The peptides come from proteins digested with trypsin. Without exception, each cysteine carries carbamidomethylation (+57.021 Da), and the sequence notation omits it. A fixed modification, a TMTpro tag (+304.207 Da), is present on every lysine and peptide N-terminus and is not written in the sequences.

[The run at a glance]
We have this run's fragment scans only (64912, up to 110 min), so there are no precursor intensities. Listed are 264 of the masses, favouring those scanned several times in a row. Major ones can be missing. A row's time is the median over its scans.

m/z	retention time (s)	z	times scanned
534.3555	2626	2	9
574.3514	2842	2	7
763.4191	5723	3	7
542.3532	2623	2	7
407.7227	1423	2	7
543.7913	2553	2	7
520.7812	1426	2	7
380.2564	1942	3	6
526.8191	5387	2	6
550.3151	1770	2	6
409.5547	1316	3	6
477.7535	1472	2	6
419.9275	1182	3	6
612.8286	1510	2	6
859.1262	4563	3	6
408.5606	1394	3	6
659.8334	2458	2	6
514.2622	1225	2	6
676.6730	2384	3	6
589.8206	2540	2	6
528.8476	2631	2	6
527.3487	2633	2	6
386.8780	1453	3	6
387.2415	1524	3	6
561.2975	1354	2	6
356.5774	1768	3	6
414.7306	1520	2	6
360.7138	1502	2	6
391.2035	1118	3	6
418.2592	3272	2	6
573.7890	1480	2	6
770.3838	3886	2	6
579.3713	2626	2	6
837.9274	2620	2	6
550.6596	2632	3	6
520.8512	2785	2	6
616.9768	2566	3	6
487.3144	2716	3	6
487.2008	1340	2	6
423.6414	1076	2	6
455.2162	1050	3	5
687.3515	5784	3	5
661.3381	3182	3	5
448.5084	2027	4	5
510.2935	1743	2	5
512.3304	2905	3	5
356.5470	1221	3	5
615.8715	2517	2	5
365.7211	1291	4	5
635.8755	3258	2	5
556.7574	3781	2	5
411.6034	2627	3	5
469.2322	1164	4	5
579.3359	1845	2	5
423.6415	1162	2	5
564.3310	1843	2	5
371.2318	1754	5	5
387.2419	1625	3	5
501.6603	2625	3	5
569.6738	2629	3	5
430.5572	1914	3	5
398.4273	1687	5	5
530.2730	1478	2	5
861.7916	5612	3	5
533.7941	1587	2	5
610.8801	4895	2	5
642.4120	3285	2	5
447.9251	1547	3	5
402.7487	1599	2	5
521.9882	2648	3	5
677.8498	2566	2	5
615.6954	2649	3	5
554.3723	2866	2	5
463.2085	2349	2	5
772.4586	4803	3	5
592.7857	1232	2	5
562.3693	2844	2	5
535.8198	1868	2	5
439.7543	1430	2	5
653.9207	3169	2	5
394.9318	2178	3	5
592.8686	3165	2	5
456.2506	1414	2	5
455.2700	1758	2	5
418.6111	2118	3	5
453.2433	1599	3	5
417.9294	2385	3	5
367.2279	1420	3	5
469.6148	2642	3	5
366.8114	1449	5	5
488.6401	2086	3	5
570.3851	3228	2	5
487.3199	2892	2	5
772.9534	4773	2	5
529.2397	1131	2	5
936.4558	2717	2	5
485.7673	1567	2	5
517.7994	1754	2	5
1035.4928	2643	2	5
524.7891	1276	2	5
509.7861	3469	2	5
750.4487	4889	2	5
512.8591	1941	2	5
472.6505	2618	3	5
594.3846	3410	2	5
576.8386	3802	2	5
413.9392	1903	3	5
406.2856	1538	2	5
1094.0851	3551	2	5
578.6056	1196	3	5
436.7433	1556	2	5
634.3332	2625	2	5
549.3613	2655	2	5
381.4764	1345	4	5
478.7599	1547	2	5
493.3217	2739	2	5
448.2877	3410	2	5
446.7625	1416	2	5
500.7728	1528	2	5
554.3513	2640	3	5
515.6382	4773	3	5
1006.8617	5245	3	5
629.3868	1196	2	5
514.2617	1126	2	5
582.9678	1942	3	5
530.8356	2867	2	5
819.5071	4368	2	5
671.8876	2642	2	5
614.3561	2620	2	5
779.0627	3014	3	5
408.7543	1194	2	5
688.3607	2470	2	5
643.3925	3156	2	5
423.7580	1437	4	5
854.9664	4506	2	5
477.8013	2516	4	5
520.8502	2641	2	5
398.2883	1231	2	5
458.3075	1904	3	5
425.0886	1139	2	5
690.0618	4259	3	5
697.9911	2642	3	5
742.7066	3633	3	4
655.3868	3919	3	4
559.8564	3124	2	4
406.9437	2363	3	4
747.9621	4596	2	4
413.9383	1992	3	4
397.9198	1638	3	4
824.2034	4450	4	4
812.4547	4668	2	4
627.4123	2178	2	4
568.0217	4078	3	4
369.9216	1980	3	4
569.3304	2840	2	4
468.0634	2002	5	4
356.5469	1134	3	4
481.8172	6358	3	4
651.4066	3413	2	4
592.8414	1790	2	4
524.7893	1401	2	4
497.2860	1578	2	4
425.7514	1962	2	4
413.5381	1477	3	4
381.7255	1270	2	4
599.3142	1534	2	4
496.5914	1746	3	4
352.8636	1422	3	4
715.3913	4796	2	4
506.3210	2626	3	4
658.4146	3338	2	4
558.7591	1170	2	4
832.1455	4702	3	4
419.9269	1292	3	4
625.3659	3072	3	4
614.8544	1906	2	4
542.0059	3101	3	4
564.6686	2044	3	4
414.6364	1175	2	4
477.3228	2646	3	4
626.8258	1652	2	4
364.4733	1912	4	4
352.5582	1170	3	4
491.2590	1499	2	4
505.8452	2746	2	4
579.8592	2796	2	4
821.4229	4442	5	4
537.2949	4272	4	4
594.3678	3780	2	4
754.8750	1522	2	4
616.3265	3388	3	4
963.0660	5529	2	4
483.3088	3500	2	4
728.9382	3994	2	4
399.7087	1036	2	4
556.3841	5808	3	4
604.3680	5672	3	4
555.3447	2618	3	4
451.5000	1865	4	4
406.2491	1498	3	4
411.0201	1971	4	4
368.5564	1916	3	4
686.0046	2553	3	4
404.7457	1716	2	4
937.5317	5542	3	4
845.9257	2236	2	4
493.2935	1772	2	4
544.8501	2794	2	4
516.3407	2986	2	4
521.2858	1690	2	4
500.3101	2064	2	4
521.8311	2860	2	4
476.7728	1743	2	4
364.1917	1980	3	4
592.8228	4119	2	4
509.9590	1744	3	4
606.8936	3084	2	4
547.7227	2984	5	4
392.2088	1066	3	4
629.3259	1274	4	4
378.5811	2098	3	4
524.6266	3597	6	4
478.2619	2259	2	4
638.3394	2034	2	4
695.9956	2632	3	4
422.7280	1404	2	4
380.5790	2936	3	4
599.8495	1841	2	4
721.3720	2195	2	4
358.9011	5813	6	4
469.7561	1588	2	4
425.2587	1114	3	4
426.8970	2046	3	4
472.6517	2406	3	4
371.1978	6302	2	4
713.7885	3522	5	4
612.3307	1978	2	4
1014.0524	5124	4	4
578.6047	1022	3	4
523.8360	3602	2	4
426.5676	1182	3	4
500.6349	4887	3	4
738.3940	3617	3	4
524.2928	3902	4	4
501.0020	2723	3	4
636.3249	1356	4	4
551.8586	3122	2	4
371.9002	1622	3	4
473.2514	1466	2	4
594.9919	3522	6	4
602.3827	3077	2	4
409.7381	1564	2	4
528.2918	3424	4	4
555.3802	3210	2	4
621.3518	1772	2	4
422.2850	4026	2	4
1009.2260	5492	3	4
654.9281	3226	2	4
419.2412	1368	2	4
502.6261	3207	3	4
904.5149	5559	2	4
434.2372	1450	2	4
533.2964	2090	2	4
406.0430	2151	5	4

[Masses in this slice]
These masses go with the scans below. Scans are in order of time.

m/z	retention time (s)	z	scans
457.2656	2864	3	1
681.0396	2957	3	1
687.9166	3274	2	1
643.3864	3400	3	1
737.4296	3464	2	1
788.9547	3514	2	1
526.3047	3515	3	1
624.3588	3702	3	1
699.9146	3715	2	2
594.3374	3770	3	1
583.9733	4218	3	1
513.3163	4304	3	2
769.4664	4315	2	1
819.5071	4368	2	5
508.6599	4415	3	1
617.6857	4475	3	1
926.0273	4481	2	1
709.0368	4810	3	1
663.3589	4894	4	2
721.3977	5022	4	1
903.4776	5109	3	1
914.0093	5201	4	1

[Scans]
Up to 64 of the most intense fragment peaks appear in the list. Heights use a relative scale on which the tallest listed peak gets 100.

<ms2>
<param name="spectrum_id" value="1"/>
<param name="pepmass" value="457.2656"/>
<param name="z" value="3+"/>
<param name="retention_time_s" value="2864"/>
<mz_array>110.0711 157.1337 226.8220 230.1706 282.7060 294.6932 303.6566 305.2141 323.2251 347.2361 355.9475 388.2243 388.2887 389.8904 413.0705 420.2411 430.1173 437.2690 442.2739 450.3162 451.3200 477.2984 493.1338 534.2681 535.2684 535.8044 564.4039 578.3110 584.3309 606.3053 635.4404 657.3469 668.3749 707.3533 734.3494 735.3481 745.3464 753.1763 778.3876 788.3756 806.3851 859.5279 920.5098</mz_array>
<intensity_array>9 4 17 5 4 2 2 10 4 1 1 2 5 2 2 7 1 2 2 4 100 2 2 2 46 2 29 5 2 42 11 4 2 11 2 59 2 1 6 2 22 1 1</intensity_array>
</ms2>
Best candidate: DDAEALK 0.99
Annotation:
282.7060	y2²⁺
305.2141	cleaved tag
420.2411	b1
451.3200	y1
535.2684	b2
564.4039	y2
578.3110	a3
606.3053	b3
635.4404	y3
707.3533	a4
735.3481	b4
778.3876	a5
788.3756	b5-H2O
806.3851	b5

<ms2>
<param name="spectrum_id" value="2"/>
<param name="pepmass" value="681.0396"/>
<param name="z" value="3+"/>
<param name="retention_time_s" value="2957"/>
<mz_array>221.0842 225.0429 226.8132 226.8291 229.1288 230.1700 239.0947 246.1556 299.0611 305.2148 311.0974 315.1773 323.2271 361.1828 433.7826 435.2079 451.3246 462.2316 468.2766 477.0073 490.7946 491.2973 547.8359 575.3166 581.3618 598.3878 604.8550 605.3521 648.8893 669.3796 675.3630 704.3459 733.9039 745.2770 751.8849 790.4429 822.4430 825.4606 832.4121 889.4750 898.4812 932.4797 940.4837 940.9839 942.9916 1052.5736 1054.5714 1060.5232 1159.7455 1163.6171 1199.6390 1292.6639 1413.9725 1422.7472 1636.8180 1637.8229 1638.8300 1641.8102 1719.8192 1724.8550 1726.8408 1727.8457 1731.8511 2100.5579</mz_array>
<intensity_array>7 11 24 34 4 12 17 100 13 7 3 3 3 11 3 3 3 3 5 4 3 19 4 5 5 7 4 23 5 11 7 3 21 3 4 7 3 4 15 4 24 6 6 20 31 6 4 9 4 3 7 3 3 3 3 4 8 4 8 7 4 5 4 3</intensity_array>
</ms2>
Best candidate: KEDIDQEITN[Deamidated]AR 0.99
Annotation:
229.1288	y2-NH3
246.1556	y2
305.2148	cleaved tag
361.1828	y3
433.7826	b2²⁺
462.2316	y4
491.2973	b3²⁺
547.8359	b4²⁺
575.3166	y5
605.3521	b5²⁺
669.3796	b6²⁺
675.3630	precursor-NH3³⁺
733.9039	b7²⁺
790.4429	b8²⁺
832.4121	y7
889.4750	b10-H2O²⁺
898.4812	b10²⁺
1060.5232	y9

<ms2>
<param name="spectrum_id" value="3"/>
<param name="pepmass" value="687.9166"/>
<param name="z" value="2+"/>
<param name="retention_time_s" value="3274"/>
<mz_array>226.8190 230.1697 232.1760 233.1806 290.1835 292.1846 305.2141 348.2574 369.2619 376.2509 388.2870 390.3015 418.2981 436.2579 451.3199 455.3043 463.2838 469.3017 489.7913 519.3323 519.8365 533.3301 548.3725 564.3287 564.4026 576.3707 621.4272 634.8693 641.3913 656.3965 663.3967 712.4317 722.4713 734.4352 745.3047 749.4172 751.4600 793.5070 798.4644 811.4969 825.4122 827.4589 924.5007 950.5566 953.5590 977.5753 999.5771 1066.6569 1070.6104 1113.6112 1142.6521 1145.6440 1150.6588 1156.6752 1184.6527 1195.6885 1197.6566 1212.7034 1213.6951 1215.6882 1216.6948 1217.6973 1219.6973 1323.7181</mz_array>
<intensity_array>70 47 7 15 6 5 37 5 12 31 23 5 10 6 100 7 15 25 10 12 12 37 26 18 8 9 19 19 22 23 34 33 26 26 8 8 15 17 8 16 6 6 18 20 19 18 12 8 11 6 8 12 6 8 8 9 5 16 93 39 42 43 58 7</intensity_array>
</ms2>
Best candidate: ASTVAW[Trp->Kynurenin]K 0.90
Annotation:
305.2141	cleaved tag
348.2574	a1
376.2509	b1
451.3199	y1
463.2838	b2
564.3287	b3
641.3913	y2
663.3967	b4
712.4317	y3
734.4352	b5
811.4969	y4
924.5007	b6
999.5771	y6

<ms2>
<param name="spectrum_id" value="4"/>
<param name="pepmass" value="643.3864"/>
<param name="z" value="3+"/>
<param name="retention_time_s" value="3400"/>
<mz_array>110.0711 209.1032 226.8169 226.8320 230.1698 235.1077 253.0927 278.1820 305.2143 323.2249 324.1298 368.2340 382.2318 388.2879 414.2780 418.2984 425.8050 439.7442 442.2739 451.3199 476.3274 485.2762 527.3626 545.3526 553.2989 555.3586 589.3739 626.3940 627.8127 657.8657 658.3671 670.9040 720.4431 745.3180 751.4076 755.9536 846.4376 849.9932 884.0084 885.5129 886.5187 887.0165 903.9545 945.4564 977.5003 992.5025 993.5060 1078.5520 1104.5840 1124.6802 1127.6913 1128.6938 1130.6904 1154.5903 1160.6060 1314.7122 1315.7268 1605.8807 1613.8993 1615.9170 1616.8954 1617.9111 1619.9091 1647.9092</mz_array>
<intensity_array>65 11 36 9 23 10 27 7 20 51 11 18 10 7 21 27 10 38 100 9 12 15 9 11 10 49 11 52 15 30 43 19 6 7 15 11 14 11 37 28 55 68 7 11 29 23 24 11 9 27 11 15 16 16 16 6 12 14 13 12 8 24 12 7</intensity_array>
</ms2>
Best candidate: LKTPEYVATAAR 0.90
Annotation:
305.2143	cleaved tag
418.2984	b1
425.8050	b2²⁺
476.3274	b3²⁺
589.3739	b5²⁺
670.9040	b6²⁺
720.4431	b7²⁺
751.4076	y7
755.9536	b8²⁺
977.5003	y9
1078.5520	y10

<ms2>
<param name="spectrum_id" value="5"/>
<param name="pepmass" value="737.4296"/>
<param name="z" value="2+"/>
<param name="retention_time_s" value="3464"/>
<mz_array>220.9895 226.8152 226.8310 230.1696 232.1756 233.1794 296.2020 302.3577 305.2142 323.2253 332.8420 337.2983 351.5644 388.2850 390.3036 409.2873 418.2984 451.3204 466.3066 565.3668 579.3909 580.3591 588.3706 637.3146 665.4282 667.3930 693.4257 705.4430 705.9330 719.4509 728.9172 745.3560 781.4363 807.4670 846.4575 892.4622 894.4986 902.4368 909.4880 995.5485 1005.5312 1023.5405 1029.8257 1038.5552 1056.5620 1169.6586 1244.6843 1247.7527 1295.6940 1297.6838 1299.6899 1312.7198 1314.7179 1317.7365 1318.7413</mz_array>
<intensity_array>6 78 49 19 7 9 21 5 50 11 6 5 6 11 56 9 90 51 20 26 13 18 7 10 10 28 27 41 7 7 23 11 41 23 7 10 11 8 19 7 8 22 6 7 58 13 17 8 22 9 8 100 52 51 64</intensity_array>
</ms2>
Best candidate: IFQNSEK 0.99
Annotation:
305.2142	cleaved tag
390.3036	a1
418.2984	b1
451.3204	y1
565.3668	b2
580.3591	y2
665.4282	a3
667.3930	y3
693.4257	b3
728.9172	precursor-NH3²⁺
781.4363	y4
807.4670	b4
892.4622	y5-NH3
894.4986	b5
909.4880	y5
995.5485	a6
1005.5312	b6-H2O
1023.5405	b6
1038.5552	y6-H2O
1056.5620	y6

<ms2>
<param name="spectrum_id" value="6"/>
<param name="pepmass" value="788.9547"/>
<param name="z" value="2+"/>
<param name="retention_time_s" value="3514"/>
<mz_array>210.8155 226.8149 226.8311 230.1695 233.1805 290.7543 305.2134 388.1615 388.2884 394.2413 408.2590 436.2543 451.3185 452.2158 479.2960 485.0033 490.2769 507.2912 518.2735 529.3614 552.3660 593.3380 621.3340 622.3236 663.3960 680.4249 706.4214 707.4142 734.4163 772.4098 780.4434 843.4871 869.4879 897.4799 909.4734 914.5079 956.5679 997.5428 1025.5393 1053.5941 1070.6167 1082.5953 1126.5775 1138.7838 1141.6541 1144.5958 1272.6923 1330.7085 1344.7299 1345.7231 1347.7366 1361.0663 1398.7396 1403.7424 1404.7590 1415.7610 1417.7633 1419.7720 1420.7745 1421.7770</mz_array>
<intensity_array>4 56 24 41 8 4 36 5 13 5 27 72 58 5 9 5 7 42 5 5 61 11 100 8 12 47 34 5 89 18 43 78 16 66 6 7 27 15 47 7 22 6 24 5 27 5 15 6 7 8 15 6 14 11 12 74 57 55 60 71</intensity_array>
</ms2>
Best candidate: MANIYQTK 0.99
Annotation:
305.2134	cleaved tag
408.2590	a1
436.2543	b1
451.3185	y1
479.2960	a2
507.2912	b2
552.3660	y2
593.3380	a3
621.3340	b3
663.3960	y3-NH3
680.4249	y3
706.4214	a4
734.4163	b4
780.4434	precursor-NH3²⁺
843.4871	y4
869.4879	a5
897.4799	b5
956.5679	y5
997.5428	a6
1025.5393	b6
1053.5941	y6-NH3
1070.6167	y6
1126.5775	b7
1141.6541	y7

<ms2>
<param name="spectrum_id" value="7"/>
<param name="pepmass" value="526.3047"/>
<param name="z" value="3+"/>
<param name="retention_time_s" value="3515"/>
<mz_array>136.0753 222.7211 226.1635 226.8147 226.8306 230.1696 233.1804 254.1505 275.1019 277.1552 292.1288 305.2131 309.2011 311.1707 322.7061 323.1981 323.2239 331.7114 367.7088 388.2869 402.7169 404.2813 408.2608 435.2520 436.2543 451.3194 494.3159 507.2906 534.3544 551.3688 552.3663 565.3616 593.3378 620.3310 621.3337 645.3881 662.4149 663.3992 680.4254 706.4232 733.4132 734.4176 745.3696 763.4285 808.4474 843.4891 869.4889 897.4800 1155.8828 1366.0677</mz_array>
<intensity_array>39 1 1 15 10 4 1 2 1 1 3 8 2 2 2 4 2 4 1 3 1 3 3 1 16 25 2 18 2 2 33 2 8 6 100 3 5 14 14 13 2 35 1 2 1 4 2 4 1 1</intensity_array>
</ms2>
Same neutral mass as scan 6, at another charge and at about the same time. The peaks in common include scan 6's b2, b3, b4, b5, y1, y2, y3 and y4.
Best candidate: MANIYQTK 0.99
Annotation:
136.0753	imm. Y
226.1635	y1²⁺
277.1552	int IY
292.1288	int YQ
305.2131	cleaved tag
331.7114	y3-H2O²⁺
408.2608	a1
436.2543	b1
451.3194	y1
507.2906	b2
534.3544	y2-H2O
552.3663	y2
593.3378	a3
621.3337	b3
662.4149	y3-H2O
663.3992	y3-NH3
680.4254	y3
706.4232	a4
734.4176	b4
843.4891	y4
869.4889	a5
897.4800	b5

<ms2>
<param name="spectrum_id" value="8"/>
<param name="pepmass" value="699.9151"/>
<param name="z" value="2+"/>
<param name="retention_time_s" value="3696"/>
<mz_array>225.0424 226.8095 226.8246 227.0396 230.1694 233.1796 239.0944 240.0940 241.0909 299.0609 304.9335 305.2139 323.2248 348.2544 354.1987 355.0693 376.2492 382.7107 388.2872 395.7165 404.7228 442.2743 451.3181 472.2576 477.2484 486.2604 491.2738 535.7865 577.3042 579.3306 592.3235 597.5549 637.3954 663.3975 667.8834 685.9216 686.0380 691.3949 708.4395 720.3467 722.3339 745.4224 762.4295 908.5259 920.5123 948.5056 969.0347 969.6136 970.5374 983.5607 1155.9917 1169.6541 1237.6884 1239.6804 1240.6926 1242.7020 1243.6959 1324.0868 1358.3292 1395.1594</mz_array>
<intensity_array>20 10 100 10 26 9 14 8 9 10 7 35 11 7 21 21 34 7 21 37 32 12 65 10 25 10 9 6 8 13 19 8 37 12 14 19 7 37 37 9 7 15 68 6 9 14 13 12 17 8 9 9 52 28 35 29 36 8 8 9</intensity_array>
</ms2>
Relative to scan 3, this peptide measures about 24.00 Da heavier. The peaks in common include scan 3's b1 and y1. Moved by the same mass: scan 3's b6 to 948.5056.
Best candidate: AS[Formyl]TVAWK 0.85; or something else 0.15
Annotation:
305.2139	cleaved tag
348.2544	a1
376.2492	b1
451.3181	y1
491.2738	b2
592.3235	b3
637.3954	y2
663.3975	a4
691.3949	b4
708.4395	y3
762.4295	b5
920.5123	a6
948.5056	b6

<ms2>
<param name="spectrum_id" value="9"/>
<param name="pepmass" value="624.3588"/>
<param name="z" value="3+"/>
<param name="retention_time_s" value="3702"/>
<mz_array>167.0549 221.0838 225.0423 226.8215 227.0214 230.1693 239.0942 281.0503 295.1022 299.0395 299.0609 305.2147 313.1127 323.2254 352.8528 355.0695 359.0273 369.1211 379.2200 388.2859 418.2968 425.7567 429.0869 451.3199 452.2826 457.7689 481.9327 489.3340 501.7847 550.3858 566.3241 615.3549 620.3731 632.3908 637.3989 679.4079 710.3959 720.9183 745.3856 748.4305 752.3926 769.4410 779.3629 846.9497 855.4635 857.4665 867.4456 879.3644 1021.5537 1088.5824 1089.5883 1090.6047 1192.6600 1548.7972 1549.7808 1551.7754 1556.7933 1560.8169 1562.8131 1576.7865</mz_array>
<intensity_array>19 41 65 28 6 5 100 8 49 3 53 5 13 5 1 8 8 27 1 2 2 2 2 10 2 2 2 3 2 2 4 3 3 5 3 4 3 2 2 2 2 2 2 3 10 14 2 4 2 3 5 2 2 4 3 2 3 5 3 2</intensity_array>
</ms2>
Best candidate: FNIINDKENR 0.90
Annotation:
305.2147	cleaved tag
425.7567	y4²⁺
452.2826	b1
566.3241	b2
679.4079	b3
710.3959	y9²⁺
1021.5537	b6
1192.6600	y7

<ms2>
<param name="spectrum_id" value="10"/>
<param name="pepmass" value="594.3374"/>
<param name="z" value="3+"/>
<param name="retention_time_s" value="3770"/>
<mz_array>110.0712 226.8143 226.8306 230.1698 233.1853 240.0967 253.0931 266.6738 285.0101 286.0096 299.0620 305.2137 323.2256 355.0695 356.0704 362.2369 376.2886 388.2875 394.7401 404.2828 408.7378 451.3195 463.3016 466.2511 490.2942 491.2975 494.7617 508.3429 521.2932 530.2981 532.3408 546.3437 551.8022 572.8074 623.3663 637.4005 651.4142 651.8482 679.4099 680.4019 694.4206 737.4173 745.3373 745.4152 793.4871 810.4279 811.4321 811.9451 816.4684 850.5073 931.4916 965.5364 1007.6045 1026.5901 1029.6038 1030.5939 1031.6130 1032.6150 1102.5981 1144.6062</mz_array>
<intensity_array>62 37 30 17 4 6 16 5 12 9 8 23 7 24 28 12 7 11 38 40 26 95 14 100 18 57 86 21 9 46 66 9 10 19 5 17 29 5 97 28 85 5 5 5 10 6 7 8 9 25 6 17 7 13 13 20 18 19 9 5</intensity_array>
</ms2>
Best candidate: VQFHDGVGWK 0.99
Annotation:
110.0712	imm. H
253.0931	int HD
305.2137	cleaved tag
376.2886	a1
404.2828	b1
408.7378	b4²⁺
451.3195	y1
466.2511	b5²⁺
494.7617	b6²⁺
532.3408	b2
551.8022	y7²⁺
572.8074	b8²⁺
637.4005	y2
651.4142	a3
679.4099	b3
694.4206	y3
793.4871	y4
816.4684	b4
850.5073	y5
931.4916	b5
965.5364	y6
1102.5981	y7
1144.6062	b8

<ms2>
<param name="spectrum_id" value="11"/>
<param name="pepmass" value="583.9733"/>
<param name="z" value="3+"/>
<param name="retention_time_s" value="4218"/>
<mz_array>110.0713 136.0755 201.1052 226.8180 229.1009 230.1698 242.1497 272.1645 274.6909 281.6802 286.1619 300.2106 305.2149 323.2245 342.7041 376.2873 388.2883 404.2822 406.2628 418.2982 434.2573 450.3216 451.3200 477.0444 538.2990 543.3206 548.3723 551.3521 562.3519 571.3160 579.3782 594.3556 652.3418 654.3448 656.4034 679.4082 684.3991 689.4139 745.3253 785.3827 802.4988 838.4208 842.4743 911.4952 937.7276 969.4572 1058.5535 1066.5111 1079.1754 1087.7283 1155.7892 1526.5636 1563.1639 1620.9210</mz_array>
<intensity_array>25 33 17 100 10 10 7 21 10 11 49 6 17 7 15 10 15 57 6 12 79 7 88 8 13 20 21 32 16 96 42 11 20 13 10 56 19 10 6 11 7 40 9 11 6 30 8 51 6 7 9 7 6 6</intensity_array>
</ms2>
Best candidate: EHLPMWNSLYR 0.99
Annotation:
110.0713	imm. H
136.0755	imm. Y
201.1052	int PM-CO
229.1009	int PM
286.1619	b2²⁺
305.2149	cleaved tag
342.7041	b3²⁺
406.2628	a1
434.2573	b1
538.2990	y4
543.3206	a2
571.3160	b2
652.3418	y5
656.4034	a3
684.3991	b3
838.4208	y6
969.4572	y7
1066.5111	y8

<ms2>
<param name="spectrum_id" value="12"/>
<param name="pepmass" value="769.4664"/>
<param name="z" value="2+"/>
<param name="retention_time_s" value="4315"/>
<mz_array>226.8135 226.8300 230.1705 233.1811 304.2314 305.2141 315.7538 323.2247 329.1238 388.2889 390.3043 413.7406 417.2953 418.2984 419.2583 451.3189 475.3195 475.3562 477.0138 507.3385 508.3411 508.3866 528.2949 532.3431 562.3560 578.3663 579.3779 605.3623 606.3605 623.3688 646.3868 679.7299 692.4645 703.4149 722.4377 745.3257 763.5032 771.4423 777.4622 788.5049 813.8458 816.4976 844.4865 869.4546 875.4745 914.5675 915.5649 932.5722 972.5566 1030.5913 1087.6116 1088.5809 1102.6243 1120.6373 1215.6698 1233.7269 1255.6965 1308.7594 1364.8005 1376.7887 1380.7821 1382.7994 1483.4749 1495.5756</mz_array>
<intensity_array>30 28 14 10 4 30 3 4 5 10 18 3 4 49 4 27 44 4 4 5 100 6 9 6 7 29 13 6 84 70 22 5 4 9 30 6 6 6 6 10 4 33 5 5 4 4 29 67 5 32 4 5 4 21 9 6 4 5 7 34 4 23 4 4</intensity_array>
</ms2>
Best candidate: IGMPIVN[Deamidated]GK 0.99
Annotation:
305.2141	cleaved tag
390.3043	a1
418.2984	b1
451.3189	y1
475.3195	b2
508.3411	y2
578.3663	a3
606.3605	b3
623.3688	y3
703.4149	b4
722.4377	y4
788.5049	a5
816.4976	b5
915.5649	b6
932.5722	y6
1030.5913	b7
1087.6116	b8
1120.6373	y8

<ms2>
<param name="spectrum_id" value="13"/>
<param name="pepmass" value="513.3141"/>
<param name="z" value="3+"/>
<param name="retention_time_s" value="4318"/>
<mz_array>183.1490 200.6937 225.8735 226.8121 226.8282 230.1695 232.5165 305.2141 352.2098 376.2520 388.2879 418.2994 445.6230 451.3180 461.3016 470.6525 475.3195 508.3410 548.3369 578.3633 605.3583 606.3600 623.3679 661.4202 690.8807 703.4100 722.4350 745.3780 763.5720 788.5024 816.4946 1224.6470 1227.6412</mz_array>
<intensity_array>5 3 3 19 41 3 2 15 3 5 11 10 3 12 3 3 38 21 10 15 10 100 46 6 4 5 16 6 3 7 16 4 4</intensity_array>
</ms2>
Same neutral mass as scan 12, in a different charge state and at about the same time. Shared peaks include that scan's b2, b3, b4, b5, y1, y2, y3 and y4.
Best candidate: IGMPIVN[Deamidated]GK 0.90
Annotation:
305.2141	cleaved tag
418.2994	b1
451.3180	y1
475.3195	b2
508.3410	y2
578.3633	a3
605.3583	y3-H2O
606.3600	b3
623.3679	y3
703.4100	b4
722.4350	y4
788.5024	a5
816.4946	b5

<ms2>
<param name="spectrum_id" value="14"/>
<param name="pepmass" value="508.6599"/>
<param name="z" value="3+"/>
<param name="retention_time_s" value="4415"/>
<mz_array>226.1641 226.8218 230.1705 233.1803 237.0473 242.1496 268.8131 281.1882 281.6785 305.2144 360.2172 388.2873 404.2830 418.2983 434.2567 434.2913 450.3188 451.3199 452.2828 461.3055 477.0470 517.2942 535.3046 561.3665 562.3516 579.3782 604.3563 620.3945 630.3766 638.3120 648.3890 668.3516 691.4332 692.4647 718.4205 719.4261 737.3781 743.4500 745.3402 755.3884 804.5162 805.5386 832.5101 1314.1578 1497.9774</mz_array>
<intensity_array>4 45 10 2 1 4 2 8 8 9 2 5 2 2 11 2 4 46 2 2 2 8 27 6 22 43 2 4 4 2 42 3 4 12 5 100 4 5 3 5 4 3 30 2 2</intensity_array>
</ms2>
Best candidate: ETLALLQK 0.99
Annotation:
226.1641	y1²⁺
242.1496	int LQ
281.6785	y2-NH3²⁺
305.2144	cleaved tag
434.2567	b1
434.2913	y1-NH3
451.3199	y1
517.2942	b2-H2O
535.3046	b2
561.3665	y2-H2O
562.3516	y2-NH3
579.3782	y2
620.3945	a3
630.3766	b3-H2O
648.3890	b3
691.4332	a4
692.4647	y3
719.4261	b4
804.5162	a5
832.5101	b5

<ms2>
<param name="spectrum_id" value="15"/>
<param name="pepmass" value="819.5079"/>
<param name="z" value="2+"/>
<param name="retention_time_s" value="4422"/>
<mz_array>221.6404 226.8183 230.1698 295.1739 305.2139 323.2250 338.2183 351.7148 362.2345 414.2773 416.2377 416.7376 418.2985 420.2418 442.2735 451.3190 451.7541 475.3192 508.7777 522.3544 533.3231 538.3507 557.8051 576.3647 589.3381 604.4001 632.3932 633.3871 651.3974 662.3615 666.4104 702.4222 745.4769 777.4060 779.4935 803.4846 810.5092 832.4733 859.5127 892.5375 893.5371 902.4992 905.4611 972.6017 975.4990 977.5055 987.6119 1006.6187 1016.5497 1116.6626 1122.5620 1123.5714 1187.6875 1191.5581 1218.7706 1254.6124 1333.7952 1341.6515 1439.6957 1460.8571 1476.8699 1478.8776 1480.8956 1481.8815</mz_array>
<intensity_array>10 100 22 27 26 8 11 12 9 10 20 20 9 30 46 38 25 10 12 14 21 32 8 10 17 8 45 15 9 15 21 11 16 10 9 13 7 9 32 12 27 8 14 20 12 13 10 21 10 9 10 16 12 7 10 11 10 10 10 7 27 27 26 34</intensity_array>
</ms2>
Best candidate: DLVLNLQSK 0.99
Annotation:
305.2139	cleaved tag
420.2418	b1
451.3190	y1
533.3231	b2
538.3507	y2
604.4001	a3
632.3932	b3
666.4104	y3
745.4769	b4
779.4935	y4
859.5127	b5
893.5371	y5
972.6017	b6
1006.6187	y6
1187.6875	b8
1218.7706	y8
Probable second peptide in the scan: GLTGLGLAEAK (2+), giving b2 475.3192, y2 522.3544, b3 576.3647, b4 633.3871, y3 651.3974, y6 892.5375, b8 987.6119, b9 1116.6626

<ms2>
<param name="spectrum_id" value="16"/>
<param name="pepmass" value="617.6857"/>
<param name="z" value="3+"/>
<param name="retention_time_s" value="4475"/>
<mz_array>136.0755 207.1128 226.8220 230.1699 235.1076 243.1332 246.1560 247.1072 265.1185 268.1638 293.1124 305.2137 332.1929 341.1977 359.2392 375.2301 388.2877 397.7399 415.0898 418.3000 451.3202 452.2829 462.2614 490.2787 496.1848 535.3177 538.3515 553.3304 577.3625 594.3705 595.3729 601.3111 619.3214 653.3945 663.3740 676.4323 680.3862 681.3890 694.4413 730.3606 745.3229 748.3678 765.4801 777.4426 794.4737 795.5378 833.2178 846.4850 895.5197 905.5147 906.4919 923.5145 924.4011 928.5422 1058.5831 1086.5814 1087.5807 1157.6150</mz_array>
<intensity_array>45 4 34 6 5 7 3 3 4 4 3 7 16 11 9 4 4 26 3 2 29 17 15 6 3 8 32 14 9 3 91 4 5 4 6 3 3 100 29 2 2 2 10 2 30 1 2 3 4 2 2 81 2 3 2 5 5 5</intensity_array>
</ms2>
Best candidate: FTQIEYAVGSK 0.99
Annotation:
136.0755	imm. Y
207.1128	int YA-CO
235.1076	int YA
243.1332	int IE
265.1185	int EY-CO
293.1124	int EY
305.2137	cleaved tag
451.3202	y1
452.2829	b1
535.3177	b2-H2O
538.3515	y2
553.3304	b2
577.3625	y3-H2O
595.3729	y3
653.3945	a3
663.3740	b3-H2O
676.4323	y4-H2O
681.3890	b3
694.4413	y4
765.4801	y5
777.4426	b4-NH3
794.4737	b4
895.5197	a5
906.4919	b5-NH3
923.5145	b5
928.5422	y6
1058.5831	a6
1086.5814	b6
1087.5807	b6 M+1
1157.6150	b7

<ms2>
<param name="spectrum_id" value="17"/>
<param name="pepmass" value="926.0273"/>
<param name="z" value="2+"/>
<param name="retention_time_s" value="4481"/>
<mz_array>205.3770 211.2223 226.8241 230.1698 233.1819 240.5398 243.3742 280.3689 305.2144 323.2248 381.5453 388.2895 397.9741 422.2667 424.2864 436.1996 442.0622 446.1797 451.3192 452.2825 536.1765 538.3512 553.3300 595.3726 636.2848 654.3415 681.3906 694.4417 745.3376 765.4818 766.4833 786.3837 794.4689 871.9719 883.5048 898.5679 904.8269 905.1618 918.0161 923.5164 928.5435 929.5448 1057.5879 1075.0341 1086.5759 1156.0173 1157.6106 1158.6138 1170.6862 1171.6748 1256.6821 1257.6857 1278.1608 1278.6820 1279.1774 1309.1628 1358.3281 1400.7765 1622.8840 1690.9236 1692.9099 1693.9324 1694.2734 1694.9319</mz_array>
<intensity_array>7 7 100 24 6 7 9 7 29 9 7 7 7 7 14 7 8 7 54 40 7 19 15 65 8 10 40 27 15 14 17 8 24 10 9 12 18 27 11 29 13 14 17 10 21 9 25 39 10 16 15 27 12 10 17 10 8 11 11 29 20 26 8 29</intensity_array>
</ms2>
Same neutral mass as scan 16, in a different charge state and at about the same time. Shared peaks include scan 16's b6, b7, y1, y2, y3, y4, y5 and y6.
Best candidate: FTQIEYAVGSK 0.99
Annotation:
305.2144	cleaved tag
424.2864	a1
451.3192	y1
452.2825	b1
538.3512	y2
553.3300	b2
595.3726	y3
681.3906	b3
694.4417	y4
765.4818	y5
794.4689	b4
923.5164	b5
928.5435	y6
929.5448	y6 M+1
1057.5879	y7
1086.5759	b6
1157.6106	b7
1256.6821	b8

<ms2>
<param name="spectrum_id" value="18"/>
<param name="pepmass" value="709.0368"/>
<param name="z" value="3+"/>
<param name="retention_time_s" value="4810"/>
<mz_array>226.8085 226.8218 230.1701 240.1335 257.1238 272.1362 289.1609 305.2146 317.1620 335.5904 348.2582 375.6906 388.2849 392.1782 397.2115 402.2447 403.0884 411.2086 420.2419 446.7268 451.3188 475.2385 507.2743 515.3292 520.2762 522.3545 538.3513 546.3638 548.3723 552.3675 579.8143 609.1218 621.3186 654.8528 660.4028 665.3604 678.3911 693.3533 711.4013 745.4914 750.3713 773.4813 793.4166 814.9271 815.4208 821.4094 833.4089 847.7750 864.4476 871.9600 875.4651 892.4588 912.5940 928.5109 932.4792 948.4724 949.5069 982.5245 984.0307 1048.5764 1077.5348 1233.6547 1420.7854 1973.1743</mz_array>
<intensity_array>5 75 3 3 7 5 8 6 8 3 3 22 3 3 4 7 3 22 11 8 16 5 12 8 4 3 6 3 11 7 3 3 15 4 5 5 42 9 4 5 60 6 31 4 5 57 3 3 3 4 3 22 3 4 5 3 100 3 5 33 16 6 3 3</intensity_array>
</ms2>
Best candidate: DSWGAAGQVGVDYLINR 0.99
Annotation:
257.1238	int AGQ
272.1362	y2-NH3
289.1609	y2
305.2146	cleaved tag
392.1782	int DYL
397.2115	y6²⁺
402.2447	y3
420.2419	b1
507.2743	b2
515.3292	y4
579.8143	y10-H2O²⁺
665.3604	a3
678.3911	y5
693.3533	b3
750.3713	b4
793.4166	y6
821.4094	b5
875.4651	y7-NH3
932.4792	y8-NH3
949.5069	y8
1048.5764	y9
1077.5348	b8
1233.6547	y11

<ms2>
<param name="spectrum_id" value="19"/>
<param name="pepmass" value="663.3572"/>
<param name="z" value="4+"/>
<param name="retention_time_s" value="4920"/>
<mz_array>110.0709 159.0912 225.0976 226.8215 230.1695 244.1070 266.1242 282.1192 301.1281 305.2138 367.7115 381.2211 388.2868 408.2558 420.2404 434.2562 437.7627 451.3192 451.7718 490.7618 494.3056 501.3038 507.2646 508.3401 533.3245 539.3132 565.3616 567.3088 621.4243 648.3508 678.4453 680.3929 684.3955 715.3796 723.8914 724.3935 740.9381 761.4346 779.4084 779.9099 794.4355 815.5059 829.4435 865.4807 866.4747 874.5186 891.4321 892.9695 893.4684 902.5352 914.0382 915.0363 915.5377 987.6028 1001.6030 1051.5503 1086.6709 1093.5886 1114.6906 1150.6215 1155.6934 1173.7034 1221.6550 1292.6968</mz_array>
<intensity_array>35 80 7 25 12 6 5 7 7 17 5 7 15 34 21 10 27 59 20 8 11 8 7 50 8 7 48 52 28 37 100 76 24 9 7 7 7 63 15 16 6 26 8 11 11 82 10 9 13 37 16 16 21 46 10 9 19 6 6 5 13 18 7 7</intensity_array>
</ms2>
Best candidate: DFLWGGAVAAHQVEGGWNK 0.99
Annotation:
110.0709	imm. H
159.0912	imm. W
301.1281	int WGG
305.2138	cleaved tag
367.7115	y3-NH3²⁺
420.2404	b1
451.3192	y1
539.3132	a2
565.3616	y2
567.3088	b2
680.3929	b3
715.3796	b11²⁺
779.4084	b12²⁺
779.9099	b12²⁺ M+1
865.4807	y5
866.4747	b4
892.9695	y15²⁺
893.4684	b14²⁺
1051.5503	b7
1093.5886	y7
1150.6215	b8
1221.6550	b9
1292.6968	b10
Probable second peptide in the scan: EVDLLLVSHGLGK (3+), giving y2 508.3401, b2 533.3245, y3 621.4243, b3 648.3508, y4 678.4453, b4 761.4346, y5 815.5059, b5 874.5186, y6 902.5352, b6 987.6028, y7 1001.6030, b7 1086.6709, y8 1114.6906, b8 1173.7034

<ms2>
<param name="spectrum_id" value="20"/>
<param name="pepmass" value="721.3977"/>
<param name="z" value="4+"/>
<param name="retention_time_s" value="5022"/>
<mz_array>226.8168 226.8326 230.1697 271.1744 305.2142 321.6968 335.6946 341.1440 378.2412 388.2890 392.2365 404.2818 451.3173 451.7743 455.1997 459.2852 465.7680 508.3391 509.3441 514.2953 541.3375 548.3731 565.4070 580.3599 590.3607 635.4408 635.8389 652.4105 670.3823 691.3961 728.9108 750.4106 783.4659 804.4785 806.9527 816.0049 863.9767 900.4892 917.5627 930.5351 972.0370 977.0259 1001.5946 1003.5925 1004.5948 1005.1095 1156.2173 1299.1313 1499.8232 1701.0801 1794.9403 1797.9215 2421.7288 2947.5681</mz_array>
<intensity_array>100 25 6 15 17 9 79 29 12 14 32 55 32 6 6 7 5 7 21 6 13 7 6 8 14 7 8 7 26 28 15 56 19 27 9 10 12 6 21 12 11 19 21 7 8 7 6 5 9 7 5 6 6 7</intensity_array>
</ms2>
Best candidate: VHEIFPENIPAFVSFRDEK 0.99
Annotation:
271.1744	b2²⁺
305.2142	cleaved tag
335.6946	b3²⁺
341.1440	int PEN
392.2365	b4²⁺
404.2818	b1
451.3173	y1
465.7680	b5²⁺
514.2953	b6²⁺
541.3375	b2
580.3599	y2
635.8389	b8²⁺
670.3823	b3
750.4106	y10²⁺
783.4659	b4
806.9527	y11²⁺
863.9767	y12²⁺
930.5351	b5
977.0259	y14²⁺
1499.8232	y10

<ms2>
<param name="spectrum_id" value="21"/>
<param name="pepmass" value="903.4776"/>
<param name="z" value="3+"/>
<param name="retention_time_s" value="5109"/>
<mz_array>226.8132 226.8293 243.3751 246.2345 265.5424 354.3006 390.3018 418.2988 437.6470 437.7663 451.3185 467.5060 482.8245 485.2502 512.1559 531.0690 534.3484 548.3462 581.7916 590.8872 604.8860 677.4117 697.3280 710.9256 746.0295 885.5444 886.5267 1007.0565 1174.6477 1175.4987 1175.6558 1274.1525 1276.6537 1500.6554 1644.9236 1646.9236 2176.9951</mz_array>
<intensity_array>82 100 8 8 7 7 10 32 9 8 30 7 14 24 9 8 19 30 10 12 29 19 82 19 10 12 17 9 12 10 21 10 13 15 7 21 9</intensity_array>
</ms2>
Best candidate: IKNMLPDLYAEDPDFYR 0.99
Annotation:
390.3018	a1
418.2988	b1
482.8245	b3²⁺
485.2502	y3
548.3462	b4²⁺
604.8860	b5²⁺
697.3280	y5
710.9256	b7²⁺
1175.4987	y9
1500.6554	y12

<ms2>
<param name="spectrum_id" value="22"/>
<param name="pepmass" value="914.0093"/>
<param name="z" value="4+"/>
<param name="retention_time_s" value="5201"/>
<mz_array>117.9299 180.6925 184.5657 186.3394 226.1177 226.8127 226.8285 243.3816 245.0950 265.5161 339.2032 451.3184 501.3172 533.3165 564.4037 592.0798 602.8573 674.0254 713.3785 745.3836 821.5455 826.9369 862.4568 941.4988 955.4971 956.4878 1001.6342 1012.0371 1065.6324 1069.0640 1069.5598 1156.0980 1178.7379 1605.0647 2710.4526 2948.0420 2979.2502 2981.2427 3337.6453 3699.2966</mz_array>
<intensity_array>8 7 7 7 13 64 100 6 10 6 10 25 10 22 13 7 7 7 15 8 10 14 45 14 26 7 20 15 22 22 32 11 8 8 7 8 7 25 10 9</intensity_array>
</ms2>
Best candidate: NKEDNSEINAWINPQLIPM[Oxidation]SGLLK 0.90
Annotation:
339.2032	int PQL
451.3184	y1
501.3172	y7-CH4SO²⁺
533.3165	y7²⁺
564.4037	y2
713.3785	b7²⁺
821.5455	y5
826.9369	b9²⁺
862.4568	b10²⁺
955.4971	b11²⁺
1001.6342	y7-CH4SO
1012.0371	b12²⁺
1065.6324	y7
1069.0640	b13²⁺
1069.5598	b13²⁺ M+1

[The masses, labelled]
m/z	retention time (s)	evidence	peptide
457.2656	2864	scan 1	DDAEALK
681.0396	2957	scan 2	KEDIDQEITN[Deamidated]AR
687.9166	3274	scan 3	ASTVAW[Trp->Kynurenin]K
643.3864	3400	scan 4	LKTPEYVATAAR
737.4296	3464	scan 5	IFQNSEK
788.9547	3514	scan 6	MANIYQTK
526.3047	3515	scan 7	MANIYQTK
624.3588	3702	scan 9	FNIINDKENR
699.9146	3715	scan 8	AS[Formyl]TVAWK
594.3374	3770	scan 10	VQFHDGVGWK
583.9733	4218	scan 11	EHLPMWNSLYR
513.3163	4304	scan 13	IGMPIVN[Deamidated]GK
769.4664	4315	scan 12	IGMPIVN[Deamidated]GK
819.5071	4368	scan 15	DLVLNLQSK
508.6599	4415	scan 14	ETLALLQK
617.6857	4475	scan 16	FTQIEYAVGSK
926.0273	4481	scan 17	FTQIEYAVGSK
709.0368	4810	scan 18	DSWGAAGQVGVDYLINR
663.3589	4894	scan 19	DFLWGGAVAAHQVEGGWNK
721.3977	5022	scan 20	VHEIFPENIPAFVSFRDEK
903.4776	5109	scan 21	IKNMLPDLYAEDPDFYR
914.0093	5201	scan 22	NKEDNSEINAWINPQLIPM[Oxidation]SGLLK